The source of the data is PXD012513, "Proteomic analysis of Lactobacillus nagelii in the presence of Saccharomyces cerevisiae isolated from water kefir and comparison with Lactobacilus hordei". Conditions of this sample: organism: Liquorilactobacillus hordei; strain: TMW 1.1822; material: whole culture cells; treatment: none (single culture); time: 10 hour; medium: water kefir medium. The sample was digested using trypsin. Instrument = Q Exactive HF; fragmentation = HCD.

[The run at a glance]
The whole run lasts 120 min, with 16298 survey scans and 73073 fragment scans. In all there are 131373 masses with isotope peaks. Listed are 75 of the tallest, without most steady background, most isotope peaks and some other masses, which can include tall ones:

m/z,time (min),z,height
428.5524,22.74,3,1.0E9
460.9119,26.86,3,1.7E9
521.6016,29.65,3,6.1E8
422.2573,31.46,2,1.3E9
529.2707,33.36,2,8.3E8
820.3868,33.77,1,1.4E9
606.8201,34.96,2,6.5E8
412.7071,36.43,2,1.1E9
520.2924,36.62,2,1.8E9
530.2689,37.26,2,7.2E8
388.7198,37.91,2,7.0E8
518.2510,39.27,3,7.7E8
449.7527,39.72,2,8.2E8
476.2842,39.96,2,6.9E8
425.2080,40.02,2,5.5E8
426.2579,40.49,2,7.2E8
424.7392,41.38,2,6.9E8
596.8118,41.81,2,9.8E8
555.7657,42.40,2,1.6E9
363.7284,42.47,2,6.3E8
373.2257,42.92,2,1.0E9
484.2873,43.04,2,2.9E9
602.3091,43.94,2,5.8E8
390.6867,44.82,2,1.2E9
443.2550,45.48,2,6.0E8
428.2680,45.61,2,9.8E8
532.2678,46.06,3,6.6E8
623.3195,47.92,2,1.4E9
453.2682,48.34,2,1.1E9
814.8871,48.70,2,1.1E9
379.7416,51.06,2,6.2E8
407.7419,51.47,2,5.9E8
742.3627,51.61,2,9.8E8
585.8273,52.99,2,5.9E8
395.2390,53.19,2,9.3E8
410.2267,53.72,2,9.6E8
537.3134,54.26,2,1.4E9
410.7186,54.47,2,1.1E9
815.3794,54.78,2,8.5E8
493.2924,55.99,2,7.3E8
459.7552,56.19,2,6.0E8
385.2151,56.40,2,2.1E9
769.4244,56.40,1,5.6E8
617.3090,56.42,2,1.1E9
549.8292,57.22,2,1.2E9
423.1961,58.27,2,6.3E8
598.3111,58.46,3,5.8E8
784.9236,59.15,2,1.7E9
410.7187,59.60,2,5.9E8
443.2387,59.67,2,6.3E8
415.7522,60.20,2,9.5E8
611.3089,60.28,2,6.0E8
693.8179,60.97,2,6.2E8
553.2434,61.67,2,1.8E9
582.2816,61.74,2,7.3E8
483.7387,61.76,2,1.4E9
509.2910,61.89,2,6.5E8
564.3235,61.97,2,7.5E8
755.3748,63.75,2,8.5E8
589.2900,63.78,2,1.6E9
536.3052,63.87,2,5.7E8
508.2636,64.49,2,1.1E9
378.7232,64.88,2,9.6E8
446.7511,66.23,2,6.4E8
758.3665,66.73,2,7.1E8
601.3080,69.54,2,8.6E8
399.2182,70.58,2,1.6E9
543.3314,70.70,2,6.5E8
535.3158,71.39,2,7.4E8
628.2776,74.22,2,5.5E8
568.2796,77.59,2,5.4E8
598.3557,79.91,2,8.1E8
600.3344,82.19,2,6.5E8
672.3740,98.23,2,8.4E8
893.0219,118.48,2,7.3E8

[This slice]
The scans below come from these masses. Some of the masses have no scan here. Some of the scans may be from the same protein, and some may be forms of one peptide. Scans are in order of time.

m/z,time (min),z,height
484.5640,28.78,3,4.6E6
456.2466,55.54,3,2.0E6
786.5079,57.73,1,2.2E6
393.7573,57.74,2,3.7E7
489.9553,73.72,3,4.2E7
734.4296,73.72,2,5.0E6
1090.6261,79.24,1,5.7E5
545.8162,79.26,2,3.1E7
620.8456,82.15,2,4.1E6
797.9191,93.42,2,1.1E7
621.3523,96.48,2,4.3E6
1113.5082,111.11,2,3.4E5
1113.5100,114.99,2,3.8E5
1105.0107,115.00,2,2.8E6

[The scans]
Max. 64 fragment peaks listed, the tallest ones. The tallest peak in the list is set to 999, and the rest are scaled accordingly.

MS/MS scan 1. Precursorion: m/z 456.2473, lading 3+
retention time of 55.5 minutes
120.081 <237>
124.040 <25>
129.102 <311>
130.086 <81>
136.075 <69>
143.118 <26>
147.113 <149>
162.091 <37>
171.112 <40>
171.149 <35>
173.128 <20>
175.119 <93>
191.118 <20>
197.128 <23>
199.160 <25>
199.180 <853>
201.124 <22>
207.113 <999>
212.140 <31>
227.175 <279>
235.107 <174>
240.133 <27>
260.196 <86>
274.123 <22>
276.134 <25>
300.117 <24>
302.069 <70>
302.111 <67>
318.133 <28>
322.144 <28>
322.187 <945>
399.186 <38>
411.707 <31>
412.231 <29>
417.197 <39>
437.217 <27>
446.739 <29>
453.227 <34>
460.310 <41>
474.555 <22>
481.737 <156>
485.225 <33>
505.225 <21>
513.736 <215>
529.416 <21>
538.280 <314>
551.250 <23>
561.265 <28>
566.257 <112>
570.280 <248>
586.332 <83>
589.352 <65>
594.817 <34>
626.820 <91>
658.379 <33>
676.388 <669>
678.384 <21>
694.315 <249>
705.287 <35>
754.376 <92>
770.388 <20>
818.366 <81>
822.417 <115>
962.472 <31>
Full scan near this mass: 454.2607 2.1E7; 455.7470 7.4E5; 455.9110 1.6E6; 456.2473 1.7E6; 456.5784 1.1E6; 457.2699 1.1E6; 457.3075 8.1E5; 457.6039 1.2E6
Peak identities: 175.12 is y1, 322.19 is y2, 437.22 is y3, 566.26 is y4, 694.32 is y5, 822.42 is y6, 411.71 is y6++, 485.23 is y7++, 513.74 is y8++, 570.28 is y9++, 626.82 is y10++, 227.18 is b2, 453.23 is y7-CH4SO++, 962.47 is y8-CH4SO, 481.74 is y8-CH4SO++, 505.23 is y8-NH3++, 538.28 is y9-CH4SO++, 199.18 is a2, 143.12 is internal IG-CO, 171.11 is internal IG, 120.08 is Imm-F
Matches: {"LLIGM[Oxidation]KQEDFR via the M+1 peak": "99%"}
Protein: 3-oxoacyl-[acyl-carrier-protein] reductase (BSQ49_03610, A0A3Q8CLK0, Liquorilactobacillus hordei)

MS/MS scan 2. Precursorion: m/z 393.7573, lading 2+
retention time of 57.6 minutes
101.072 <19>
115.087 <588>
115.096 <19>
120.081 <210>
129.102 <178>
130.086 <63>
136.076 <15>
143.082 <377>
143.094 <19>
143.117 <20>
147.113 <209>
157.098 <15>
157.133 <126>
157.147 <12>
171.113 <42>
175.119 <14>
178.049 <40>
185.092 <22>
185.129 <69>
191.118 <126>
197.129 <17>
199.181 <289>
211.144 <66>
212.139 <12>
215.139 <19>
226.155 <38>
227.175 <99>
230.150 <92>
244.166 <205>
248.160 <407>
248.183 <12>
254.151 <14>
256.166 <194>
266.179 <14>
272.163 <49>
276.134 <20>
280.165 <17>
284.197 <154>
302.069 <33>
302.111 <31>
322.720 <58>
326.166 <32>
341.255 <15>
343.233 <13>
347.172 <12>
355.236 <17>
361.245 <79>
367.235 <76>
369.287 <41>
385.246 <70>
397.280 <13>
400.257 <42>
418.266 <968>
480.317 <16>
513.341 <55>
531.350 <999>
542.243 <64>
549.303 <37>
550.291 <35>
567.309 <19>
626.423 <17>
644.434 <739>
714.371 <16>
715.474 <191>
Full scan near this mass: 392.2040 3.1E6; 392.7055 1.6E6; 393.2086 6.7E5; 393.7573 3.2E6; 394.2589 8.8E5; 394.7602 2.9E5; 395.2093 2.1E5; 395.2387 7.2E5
Peak identities: 147.11 is y1, 248.16 is y2, 361.25 is y3, 418.27 is y4, 531.35 is y5, 266.18 is y5++, 644.43 is y6, 322.72 is y6++, 715.47 is y7, 143.08 is b2, 256.17 is b3, 129.10 is y1-H2O, 130.09 is y1-NH3, 230.15 is y2-H2O, 343.23 is y3-H2O, 400.26 is y4-H2O, 513.34 is y5-H2O, 626.42 is y6-H2O, 115.09 is a2, 385.25 is p-NH3++, 143.12 is internal IG-CO, 157.13 is internal AI-CO, 171.11 is internal IG, 185.13 is internal AI, 197.13 is internal LT-H2O, 199.18 is internal II-CO, 215.14 is internal LT, 227.18 is internal II, 254.15 is internal GLT-H2O, 272.16 is internal GLT, 284.20 is internal IIG, 355.24 is internal AIIG, 397.28 is internal IIGL
Matches: {"AAIIGLTK": "99%"}
Protein: 3-oxoacyl-[acyl-carrier-protein] reductase (BSQ49_03610, A0A3Q8CLK0, Liquorilactobacillus hordei)

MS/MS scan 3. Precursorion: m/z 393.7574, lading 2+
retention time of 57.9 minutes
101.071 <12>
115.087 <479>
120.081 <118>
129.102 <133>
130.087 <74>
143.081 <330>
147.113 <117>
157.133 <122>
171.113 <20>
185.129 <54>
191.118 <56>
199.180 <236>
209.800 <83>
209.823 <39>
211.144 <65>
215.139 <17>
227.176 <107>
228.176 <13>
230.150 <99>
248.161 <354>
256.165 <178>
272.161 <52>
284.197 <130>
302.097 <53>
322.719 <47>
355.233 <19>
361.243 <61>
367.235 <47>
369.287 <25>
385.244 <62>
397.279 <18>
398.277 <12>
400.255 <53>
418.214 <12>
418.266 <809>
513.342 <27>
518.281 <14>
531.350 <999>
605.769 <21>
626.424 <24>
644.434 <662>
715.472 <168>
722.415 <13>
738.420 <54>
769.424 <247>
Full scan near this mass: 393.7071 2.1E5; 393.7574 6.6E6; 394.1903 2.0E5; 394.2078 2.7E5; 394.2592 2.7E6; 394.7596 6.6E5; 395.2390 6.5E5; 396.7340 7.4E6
Same precursor as scan 2 and at about the same time. Shared peaks include that scan's y1, y2, y3, y4, y5, y6, y6++ and y7.
Peak identities: 147.11 is y1, 248.16 is y2, 361.24 is y3, 418.27 is y4, 531.35 is y5, 644.43 is y6, 322.72 is y6++, 715.47 is y7, 143.08 is b2, 256.17 is b3, 129.10 is y1-H2O, 130.09 is y1-NH3, 230.15 is y2-H2O, 400.26 is y4-H2O, 513.34 is y5-H2O, 626.42 is y6-H2O, 115.09 is a2, 385.24 is p-NH3++, 157.13 is internal AI-CO, 171.11 is internal IG, 185.13 is internal AI, 199.18 is internal II-CO, 215.14 is internal LT, 227.18 is internal II, 272.16 is internal GLT, 284.20 is internal IIG, 355.23 is internal AIIG, 397.28 is internal IIGL
Matches: {"AAIIGLTK": "99%"}
Protein: 3-oxoacyl-[acyl-carrier-protein] reductase (BSQ49_03610, A0A3Q8CLK0, Liquorilactobacillus hordei)

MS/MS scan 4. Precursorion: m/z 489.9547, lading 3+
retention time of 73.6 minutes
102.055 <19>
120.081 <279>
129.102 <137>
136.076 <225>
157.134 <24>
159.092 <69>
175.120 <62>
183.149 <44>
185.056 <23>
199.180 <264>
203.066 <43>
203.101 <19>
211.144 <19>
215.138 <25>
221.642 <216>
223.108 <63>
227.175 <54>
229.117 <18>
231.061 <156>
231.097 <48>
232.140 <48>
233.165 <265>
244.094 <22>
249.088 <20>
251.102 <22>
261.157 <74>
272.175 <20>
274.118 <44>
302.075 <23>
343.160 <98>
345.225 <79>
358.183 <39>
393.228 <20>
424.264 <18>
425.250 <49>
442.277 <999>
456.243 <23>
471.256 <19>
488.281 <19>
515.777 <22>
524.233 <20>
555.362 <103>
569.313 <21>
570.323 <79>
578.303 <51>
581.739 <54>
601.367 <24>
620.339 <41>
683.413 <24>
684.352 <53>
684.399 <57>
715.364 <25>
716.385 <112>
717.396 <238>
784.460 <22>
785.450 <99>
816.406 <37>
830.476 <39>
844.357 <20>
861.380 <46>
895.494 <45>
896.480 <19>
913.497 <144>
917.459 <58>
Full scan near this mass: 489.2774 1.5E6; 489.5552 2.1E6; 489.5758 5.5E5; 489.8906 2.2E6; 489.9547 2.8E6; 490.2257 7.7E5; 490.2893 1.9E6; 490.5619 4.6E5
Peak identities: 175.12 is y1, 232.14 is y2, 345.23 is y3, 442.28 is y4, 221.64 is y4++, 555.36 is y5, 684.40 is y6, 785.45 is y7, 393.23 is y7++, 471.26 is b4, 570.32 is b5, 683.41 is b6, 784.46 is b7, 913.50 is b8, 424.26 is y4-H2O, 425.25 is y4-NH3, 211.14 is b2-NH3, 895.49 is b8-H2O, 896.48 is b8-NH3, 203.10 is internal TE-CO, 215.14 is internal LT, 231.10 is internal TE, 244.09 is internal DQ, 343.16 is internal DQV, 456.24 is internal DQVL, 102.06 is Imm-E
Matches: {"VKDQVLTEIPLGR": "99%"}
Protein: 3-oxoacyl-[acyl-carrier-protein] reductase (BSQ49_03610, A0A3Q8CLK0, Liquorilactobacillus hordei)

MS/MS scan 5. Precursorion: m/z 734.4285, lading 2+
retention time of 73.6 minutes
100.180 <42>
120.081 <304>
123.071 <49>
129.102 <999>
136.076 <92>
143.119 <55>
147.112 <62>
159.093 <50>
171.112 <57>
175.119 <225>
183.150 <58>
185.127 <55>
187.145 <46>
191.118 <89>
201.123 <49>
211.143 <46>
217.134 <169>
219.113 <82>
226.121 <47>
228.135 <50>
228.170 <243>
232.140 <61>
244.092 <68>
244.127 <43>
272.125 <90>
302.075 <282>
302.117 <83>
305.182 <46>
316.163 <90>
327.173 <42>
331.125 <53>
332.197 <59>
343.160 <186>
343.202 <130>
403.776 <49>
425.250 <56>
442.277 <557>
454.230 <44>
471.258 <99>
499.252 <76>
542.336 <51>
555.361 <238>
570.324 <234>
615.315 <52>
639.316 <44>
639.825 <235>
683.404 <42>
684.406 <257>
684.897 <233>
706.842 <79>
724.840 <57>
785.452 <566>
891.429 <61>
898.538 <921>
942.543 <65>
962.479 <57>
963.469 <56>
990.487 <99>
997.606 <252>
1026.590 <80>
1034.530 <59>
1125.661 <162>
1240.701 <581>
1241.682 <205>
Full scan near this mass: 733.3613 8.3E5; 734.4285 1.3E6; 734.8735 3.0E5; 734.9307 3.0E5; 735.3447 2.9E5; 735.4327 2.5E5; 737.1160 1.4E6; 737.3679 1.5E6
Same neutral mass as scan 4, at another charge and at about the same time. The peaks in common include that scan's b5, b6, y1, y2, y4, y5, y6 and y7.
Peak identities: 175.12 is y1, 232.14 is y2, 442.28 is y4, 555.36 is y5, 684.41 is y6, 785.45 is y7, 898.54 is y8, 997.61 is y9, 1125.66 is y10, 1240.70 is y11, 684.90 is y12++, 228.17 is b2, 343.20 is b3, 471.26 is b4, 570.32 is b5, 683.40 is b6, 1026.59 is b9, 425.25 is y4-NH3, 211.14 is b2-NH3, 454.23 is b4-NH3, 143.12 is internal LG-CO, 171.11 is internal LG, 228.14 is internal QV, 244.09 is internal DQ, 244.13 is internal KD, 343.16 is internal DQV
Matches: {"VKDQVLTEIPLGR": "99%"}
Protein: 3-oxoacyl-[acyl-carrier-protein] reductase (BSQ49_03610, A0A3Q8CLK0, Liquorilactobacillus hordei)

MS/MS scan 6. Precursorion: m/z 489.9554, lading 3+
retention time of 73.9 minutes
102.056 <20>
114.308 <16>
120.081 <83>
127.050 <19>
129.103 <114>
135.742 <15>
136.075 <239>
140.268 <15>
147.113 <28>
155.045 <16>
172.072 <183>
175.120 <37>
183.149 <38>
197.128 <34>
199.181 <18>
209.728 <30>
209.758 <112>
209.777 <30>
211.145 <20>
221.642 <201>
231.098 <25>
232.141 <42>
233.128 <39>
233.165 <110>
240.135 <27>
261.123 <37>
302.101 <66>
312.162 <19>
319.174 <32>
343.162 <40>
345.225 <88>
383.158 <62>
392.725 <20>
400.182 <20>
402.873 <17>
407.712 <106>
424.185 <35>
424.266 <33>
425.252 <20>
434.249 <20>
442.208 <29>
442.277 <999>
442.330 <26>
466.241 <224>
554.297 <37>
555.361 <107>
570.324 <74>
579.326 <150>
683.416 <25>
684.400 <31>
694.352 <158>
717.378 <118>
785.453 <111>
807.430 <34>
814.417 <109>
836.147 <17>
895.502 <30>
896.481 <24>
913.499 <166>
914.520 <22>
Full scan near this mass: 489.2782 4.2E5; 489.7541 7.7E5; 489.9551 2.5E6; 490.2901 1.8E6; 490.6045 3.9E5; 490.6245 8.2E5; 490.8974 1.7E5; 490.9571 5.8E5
The same neutral mass as scan 5, at another charge and at about the same time. Recurring here: scan 5's b5, y1, y2, y4, y5, y6 and y7.
Peak identities: 175.12 is y1, 232.14 is y2, 345.23 is y3, 442.28 is y4, 221.64 is y4++, 555.36 is y5, 684.40 is y6, 785.45 is y7, 570.32 is b5, 913.50 is b8, 424.27 is y4-H2O, 425.25 is y4-NH3, 211.15 is b2-NH3, 896.48 is b8-NH3, 231.10 is internal TE, 343.16 is internal DQV, 102.06 is Imm-E
Matches: {"VKDQVLTEIPLGR": "99%"}
Protein: 3-oxoacyl-[acyl-carrier-protein] reductase (BSQ49_03610, A0A3Q8CLK0, Liquorilactobacillus hordei)

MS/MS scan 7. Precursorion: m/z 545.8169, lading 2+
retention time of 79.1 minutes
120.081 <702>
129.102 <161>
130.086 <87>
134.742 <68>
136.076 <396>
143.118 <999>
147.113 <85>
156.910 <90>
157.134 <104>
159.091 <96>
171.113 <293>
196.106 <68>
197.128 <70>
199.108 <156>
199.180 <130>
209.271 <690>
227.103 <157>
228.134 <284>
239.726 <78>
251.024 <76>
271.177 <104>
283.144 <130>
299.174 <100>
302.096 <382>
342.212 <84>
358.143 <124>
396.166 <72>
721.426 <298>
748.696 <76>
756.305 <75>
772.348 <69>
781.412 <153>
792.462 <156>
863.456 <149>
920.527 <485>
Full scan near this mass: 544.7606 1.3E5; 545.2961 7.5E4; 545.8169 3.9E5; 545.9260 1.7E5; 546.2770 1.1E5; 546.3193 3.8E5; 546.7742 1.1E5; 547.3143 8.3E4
Peak identities: 147.11 is y1, 721.43 is y7, 792.46 is y8, 920.53 is y10, 171.11 is b2, 228.13 is b3, 299.17 is b4, 129.10 is y1-H2O, 130.09 is y1-NH3, 143.12 is a2, 271.18 is a4, 120.08 is Imm-F
Matches: {"GIGAATALAFAK": "90%"}
Protein: 3-oxoacyl-[acyl-carrier-protein] reductase (BSQ49_03610, A0A3Q8CLK0, Liquorilactobacillus hordei)

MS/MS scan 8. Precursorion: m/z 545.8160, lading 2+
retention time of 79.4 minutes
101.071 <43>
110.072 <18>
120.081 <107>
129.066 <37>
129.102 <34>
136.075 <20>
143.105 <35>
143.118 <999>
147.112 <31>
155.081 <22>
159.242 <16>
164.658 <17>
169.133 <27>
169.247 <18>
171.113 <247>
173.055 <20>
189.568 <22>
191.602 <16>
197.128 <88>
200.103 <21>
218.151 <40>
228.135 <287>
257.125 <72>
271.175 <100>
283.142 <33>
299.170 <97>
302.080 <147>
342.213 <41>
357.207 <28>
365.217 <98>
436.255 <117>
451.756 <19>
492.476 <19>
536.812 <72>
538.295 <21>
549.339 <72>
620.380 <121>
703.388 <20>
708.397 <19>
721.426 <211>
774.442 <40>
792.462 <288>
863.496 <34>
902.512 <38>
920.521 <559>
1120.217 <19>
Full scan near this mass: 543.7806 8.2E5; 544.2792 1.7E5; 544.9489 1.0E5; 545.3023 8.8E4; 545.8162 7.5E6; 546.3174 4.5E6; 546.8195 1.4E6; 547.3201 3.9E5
The same precursor as scan 7 and at about the same time. The peaks in common include scan 7's b2, b3, b4, y1, y7, y8 and y10.
Peak identities: 147.11 is y1, 218.15 is y2, 365.22 is y3, 436.26 is y4, 549.34 is y5, 620.38 is y6, 721.43 is y7, 792.46 is y8, 863.50 is y9, 920.52 is y10, 171.11 is b2, 228.14 is b3, 299.17 is b4, 129.10 is y1-H2O, 774.44 is y8-H2O, 902.51 is y10-H2O, 451.76 is y10-H2O++, 708.40 is b9-H2O, 143.12 is a2, 271.18 is a4, 536.81 is p-H2O++, 101.07 is internal GA-CO, 129.07 is internal GA, 200.10 is internal GAA, 120.08 is Imm-F
Matches: {"GIGAATALAFAK": "99%"}
Protein: 3-oxoacyl-[acyl-carrier-protein] reductase (BSQ49_03610, A0A3Q8CLK0, Liquorilactobacillus hordei)

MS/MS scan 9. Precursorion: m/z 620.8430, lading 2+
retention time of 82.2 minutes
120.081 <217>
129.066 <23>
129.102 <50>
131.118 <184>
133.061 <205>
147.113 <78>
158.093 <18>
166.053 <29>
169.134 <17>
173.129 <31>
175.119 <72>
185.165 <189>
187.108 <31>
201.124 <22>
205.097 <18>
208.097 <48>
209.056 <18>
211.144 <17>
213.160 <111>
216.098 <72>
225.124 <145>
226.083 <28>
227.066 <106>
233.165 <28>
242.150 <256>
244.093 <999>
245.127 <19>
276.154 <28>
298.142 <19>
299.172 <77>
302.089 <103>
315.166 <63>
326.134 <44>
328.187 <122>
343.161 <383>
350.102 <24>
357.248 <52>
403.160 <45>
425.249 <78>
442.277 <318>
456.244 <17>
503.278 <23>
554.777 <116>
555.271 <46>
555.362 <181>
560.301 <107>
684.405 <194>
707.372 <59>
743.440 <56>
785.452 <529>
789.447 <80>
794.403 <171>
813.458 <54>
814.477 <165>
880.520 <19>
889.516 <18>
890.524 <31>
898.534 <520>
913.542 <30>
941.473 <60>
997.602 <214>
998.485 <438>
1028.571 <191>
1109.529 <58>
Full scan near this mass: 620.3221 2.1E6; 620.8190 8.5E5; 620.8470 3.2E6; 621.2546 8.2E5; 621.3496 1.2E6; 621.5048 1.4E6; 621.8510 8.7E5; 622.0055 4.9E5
Compared with scan 4, this peptide measures about 227.17 Da lighter. The peaks in common include scan 4's y1, y4, y5, y6 and y7. Shifted by that mass: that scan's b4 to 244.09 (b2 here), b5 to 343.16 (b3 here), b6 to 456.24 (b4 here).
Peak identities: 175.12 is y1, 442.28 is y4, 555.36 is y5, 684.41 is y6, 785.45 is y7, 898.53 is y8, 997.60 is y9, 244.09 is b2, 343.16 is b3, 456.24 is b4, 158.09 is y1-NH3, 425.25 is y4-NH3, 880.52 is y8-H2O, 226.08 is b2-H2O, 227.07 is b2-NH3, 326.13 is b3-NH3, 216.10 is a2, 315.17 is a3, 185.17 is internal VL-CO, 211.14 is internal IP, 213.16 is internal VL
Matches: {"DQVLTEIPLGR": "90%"}
Protein: 3-oxoacyl-[acyl-carrier-protein] reductase (BSQ49_03610, A0A3Q8CLK0, Liquorilactobacillus hordei)
Probably co-isolated: IQGFSFGNIEK [z=2] - 147.11 is y1, 242.15 is b2, 276.15 is y2, 299.17 is b3, 503.28 is y4, 560.30 is y5, 707.37 is y6, 794.40 is y7, 941.47 is y8

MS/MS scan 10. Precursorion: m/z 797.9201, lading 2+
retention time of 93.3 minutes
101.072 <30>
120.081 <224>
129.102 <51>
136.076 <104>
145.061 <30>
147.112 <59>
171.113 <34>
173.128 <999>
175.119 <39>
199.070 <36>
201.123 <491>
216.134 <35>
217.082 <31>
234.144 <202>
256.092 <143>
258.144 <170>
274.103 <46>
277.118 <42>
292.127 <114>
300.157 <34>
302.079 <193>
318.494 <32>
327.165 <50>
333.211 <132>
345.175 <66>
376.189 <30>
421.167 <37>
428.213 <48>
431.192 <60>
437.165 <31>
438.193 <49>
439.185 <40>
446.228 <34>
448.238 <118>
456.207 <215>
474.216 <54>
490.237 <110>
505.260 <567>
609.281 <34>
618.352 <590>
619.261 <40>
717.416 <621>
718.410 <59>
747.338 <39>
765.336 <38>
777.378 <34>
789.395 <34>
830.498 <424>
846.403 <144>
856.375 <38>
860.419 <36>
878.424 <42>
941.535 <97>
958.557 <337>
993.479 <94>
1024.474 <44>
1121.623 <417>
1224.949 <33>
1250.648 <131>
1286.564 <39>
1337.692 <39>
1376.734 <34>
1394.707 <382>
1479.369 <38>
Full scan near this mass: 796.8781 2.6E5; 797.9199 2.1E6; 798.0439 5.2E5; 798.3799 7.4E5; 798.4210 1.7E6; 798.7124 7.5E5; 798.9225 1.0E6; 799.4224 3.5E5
Peak identities: 147.11 is y1, 234.14 is y2, 333.21 is y3, 448.24 is y4, 505.26 is y5, 618.35 is y6, 717.42 is y7, 830.50 is y8, 958.56 is y9, 1121.62 is y10, 1250.65 is y11, 1337.69 is y12, 1394.71 is y13, 201.12 is b2, 258.14 is b3, 345.18 is b4, 474.22 is b5, 765.34 is b7, 878.42 is b8, 129.10 is y1-H2O, 216.13 is y2-H2O, 941.54 is y9-NH3, 327.17 is b4-H2O, 456.21 is b5-H2O, 619.26 is b6-H2O, 747.34 is b7-H2O, 860.42 is b8-H2O, 173.13 is a2, 789.40 is p-NH3++, 145.06 is internal GS, 171.11 is internal LG, 199.07 is internal SE-H2O, 217.08 is internal SE, 256.09 is internal GSE-H2O, 274.10 is internal GSE, 292.13 is internal YQ, 421.17 is internal EYQ, 437.17 is internal GSEY, 101.07 is Imm-Q, 136.08 is Imm-Y
Matches: {"SLGSEYQIVLGDVSK": "99%"}
Protein: 3-oxoacyl-[acyl-carrier-protein] reductase (BSQ49_03610, A0A3Q8CLK0, Liquorilactobacillus hordei)

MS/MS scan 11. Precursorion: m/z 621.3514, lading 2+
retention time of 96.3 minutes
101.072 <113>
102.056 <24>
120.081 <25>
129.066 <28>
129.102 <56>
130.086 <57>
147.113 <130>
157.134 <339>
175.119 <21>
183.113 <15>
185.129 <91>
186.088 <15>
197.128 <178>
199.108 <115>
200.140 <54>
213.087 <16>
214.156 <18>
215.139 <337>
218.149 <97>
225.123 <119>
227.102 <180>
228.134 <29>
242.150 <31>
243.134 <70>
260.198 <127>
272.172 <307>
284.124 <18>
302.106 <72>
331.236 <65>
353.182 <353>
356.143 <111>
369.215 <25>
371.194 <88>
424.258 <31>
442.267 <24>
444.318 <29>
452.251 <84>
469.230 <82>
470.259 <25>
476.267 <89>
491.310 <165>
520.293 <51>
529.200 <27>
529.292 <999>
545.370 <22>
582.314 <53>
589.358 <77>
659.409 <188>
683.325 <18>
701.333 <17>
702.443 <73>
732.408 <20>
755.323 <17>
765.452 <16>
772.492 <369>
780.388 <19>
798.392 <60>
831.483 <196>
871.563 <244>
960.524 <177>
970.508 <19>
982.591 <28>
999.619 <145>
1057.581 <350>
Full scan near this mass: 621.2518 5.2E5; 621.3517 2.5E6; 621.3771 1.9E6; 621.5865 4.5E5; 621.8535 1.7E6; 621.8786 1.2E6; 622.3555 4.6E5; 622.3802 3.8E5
Peak identities: 147.11 is y1, 260.20 is y2, 476.27 is y4, 589.36 is y5, 702.44 is y6, 831.48 is y7, 960.52 is y8, 1057.58 is y9, 529.29 is y9++, 185.13 is b2, 129.10 is y1-H2O, 130.09 is y1-NH3, 520.29 is y9-H2O++, 157.13 is a2, 356.14 is internal PEE, 469.23 is internal IPEE, 582.31 is internal PEELL, 102.06 is Imm-E
Matches: {"AIPEELLSEIK": "99%"}
Protein: 3-oxoacyl-[acyl-carrier-protein] reductase (BSQ49_03610, A0A3Q8CLK0, Liquorilactobacillus hordei)
Probably co-isolated: EIQVLNTLLAK [z=2] - 218.15 is y2, 243.13 is b2, 331.24 is y3, 371.19 is b3, 444.32 is y4, 470.26 is b4, 545.37 is y5, 659.41 is y6, 772.49 is y7, 871.56 is y8, 999.62 is y9

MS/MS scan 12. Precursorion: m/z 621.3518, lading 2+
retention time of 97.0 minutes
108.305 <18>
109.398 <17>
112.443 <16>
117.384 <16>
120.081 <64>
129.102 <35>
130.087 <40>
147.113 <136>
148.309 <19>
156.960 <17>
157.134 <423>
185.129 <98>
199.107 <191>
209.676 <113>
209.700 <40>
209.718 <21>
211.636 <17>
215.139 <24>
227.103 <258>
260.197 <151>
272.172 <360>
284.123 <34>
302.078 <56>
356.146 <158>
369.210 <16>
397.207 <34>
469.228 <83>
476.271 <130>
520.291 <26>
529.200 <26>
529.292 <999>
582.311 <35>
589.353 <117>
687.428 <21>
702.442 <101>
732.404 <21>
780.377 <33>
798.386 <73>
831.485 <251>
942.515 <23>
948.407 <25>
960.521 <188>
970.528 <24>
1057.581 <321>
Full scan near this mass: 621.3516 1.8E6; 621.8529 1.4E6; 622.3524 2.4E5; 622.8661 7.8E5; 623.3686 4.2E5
The same precursor as scan 11. Recurring here: that scan's y2, y4, y5, y6, y7, y8, y9 and y9++.
Peak identities: 147.11 is y1, 260.20 is y2, 476.27 is y4, 589.35 is y5, 702.44 is y6, 831.49 is y7, 960.52 is y8, 1057.58 is y9, 529.29 is y9++, 185.13 is b2, 129.10 is y1-H2O, 130.09 is y1-NH3, 942.52 is y8-H2O, 520.29 is y9-H2O++, 157.13 is a2, 199.11 is internal PE-CO, 227.10 is internal PE, 356.15 is internal PEE, 469.23 is internal IPEE, 582.31 is internal PEELL
Matches: {"AIPEELLSEIK": "99%"}
Protein: 3-oxoacyl-[acyl-carrier-protein] reductase (BSQ49_03610, A0A3Q8CLK0, Liquorilactobacillus hordei)

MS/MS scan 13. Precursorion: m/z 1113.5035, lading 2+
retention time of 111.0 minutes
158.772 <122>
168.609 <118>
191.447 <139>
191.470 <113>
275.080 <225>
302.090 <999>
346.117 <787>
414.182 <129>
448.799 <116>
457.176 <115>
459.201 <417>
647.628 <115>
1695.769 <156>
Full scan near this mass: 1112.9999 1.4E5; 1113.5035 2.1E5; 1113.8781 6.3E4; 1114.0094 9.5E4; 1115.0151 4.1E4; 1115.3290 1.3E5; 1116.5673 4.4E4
Peak identities: 1695.77 is y15, 275.08 is b2, 346.12 is b3, 459.20 is b4
Matches: {"C[Carbamidomethyl]NAIAPGMIM[Oxidation]SDMTNVLDQK via the M+1 peak": "25%", "C[Carbamidomethyl]NAIAPGM[Oxidation]IMSDMTNVLDQK via the M+1 peak": "20%", "C[Carbamidomethyl]NAIAPGMIMSDM[Oxidation]TNVLDQK via the M+1 peak": "15%"}
Protein: 3-oxoacyl-[acyl-carrier-protein] reductase (BSQ49_03610, A0A3Q8CLK0, Liquorilactobacillus hordei), if the peptide is right

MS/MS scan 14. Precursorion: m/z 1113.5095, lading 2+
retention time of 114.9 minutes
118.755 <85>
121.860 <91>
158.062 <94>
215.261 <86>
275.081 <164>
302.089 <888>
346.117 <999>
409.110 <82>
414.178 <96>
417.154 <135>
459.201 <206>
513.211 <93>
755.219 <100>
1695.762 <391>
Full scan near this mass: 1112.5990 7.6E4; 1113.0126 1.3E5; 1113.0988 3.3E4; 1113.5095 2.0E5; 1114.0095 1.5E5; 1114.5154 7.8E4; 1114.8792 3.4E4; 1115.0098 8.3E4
Peak identities: 1695.76 is y15, 275.08 is b2, 346.12 is b3, 459.20 is b4, 513.21 is b5-NH3
Matches: {"C[Carbamidomethyl]NAIAPGMIM[Oxidation]SDMTNVLDQK via the M+1 peak": "25%", "C[Carbamidomethyl]NAIAPGM[Oxidation]IMSDMTNVLDQK via the M+1 peak": "20%", "C[Carbamidomethyl]NAIAPGMIMSDM[Oxidation]TNVLDQK via the M+1 peak": "15%"}
Protein: 3-oxoacyl-[acyl-carrier-protein] reductase (BSQ49_03610, A0A3Q8CLK0, Liquorilactobacillus hordei), if the peptide is right

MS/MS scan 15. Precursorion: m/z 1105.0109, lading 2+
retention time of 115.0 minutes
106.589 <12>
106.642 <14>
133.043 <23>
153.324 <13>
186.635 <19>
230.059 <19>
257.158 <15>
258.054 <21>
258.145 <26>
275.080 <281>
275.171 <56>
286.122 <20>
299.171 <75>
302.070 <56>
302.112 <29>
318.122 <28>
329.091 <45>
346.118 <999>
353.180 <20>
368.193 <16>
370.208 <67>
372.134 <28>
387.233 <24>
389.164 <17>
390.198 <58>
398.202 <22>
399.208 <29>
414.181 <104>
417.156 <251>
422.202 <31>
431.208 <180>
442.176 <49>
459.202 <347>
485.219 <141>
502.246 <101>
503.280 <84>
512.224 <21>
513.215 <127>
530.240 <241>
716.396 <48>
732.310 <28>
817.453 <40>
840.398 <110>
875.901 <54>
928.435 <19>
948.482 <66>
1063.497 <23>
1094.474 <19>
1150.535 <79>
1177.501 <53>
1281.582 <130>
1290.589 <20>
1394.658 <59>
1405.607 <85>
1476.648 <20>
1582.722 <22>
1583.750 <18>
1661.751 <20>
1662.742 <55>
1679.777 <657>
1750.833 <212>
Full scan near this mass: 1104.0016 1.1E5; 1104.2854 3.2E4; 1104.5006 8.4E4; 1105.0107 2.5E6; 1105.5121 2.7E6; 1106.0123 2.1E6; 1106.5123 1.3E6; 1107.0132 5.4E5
Peak identities: 275.17 is y2, 390.20 is y3, 503.28 is y4, 716.40 is y6, 948.48 is y8, 1063.50 is y9, 1150.54 is y10, 1281.58 is y11, 1394.66 is y12, 1582.72 is y14, 1679.78 is y15, 840.40 is y15++, 1750.83 is y16, 875.90 is y16++, 275.08 is b2, 346.12 is b3, 459.20 is b4, 530.24 is b5, 928.44 is b9, 257.16 is y2-H2O, 258.15 is y2-NH3, 1661.75 is y15-H2O, 1662.74 is y15-NH3, 258.05 is b2-NH3, 329.09 is b3-NH3, 442.18 is b4-NH3, 512.22 is b5-H2O, 513.22 is b5-NH3, 133.04 is a1, 318.12 is a3, 431.21 is a4, 502.25 is a5, 286.12 is internal PGM, 299.17 is internal NAI, 370.21 is internal NAIA, 399.21 is internal PGMI
Matches: {"C[Carbamidomethyl]NAIAPGMIMSDMTNVLDQK": "99%"}
Protein: 3-oxoacyl-[acyl-carrier-protein] reductase (BSQ49_03610, A0A3Q8CLK0, Liquorilactobacillus hordei)

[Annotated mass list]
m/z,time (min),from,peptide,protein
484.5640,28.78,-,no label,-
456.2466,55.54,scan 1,LLIGM[Oxidation]KQEDFR via the M+1 peak,3-oxoacyl-[acyl-carrier-protein] reductase (A0A3Q8CLK0)
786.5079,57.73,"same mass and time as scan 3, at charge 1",AAIIGLTK,3-oxoacyl-[acyl-carrier-protein] reductase (A0A3Q8CLK0)
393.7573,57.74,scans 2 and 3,AAIIGLTK,3-oxoacyl-[acyl-carrier-protein] reductase (A0A3Q8CLK0)
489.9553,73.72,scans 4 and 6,VKDQVLTEIPLGR,3-oxoacyl-[acyl-carrier-protein] reductase (A0A3Q8CLK0)
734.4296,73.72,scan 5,VKDQVLTEIPLGR,3-oxoacyl-[acyl-carrier-protein] reductase (A0A3Q8CLK0)
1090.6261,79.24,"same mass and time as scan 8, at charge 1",GIGAATALAFAK,3-oxoacyl-[acyl-carrier-protein] reductase (A0A3Q8CLK0)
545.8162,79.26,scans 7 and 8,GIGAATALAFAK,3-oxoacyl-[acyl-carrier-protein] reductase (A0A3Q8CLK0)
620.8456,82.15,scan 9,DQVLTEIPLGR,3-oxoacyl-[acyl-carrier-protein] reductase (A0A3Q8CLK0)
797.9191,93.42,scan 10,SLGSEYQIVLGDVSK,3-oxoacyl-[acyl-carrier-protein] reductase (A0A3Q8CLK0)
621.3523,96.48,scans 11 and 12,AIPEELLSEIK,3-oxoacyl-[acyl-carrier-protein] reductase (A0A3Q8CLK0)
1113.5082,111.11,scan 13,C[Carbamidomethyl]NAIAPGMIM[Oxidation]SDMTNVLDQK via the M+1 peak (only a guess),"3-oxoacyl-[acyl-carrier-protein] reductase (A0A3Q8CLK0), if the peptide is right"
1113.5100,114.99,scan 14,C[Carbamidomethyl]NAIAPGMIM[Oxidation]SDMTNVLDQK via the M+1 peak (only a guess),"3-oxoacyl-[acyl-carrier-protein] reductase (A0A3Q8CLK0), if the peptide is right"
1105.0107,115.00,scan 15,C[Carbamidomethyl]NAIAPGMIMSDMTNVLDQK,3-oxoacyl-[acyl-carrier-protein] reductase (A0A3Q8CLK0)

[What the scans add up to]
- Scans 1, 2, 3, 4, 5, 6, 7, 8, 9, 10, 11, 12 and 15: 8 peptides of 3-oxoacyl-[acyl-carrier-protein] reductase (BSQ49_03610, A0A3Q8CLK0, Liquorilactobacillus hordei). These scans cover residues 16-27, 39-64, 96-106, 158-165 and 178-210 of its 243 residues. Scans 13 and 14 may belong here too.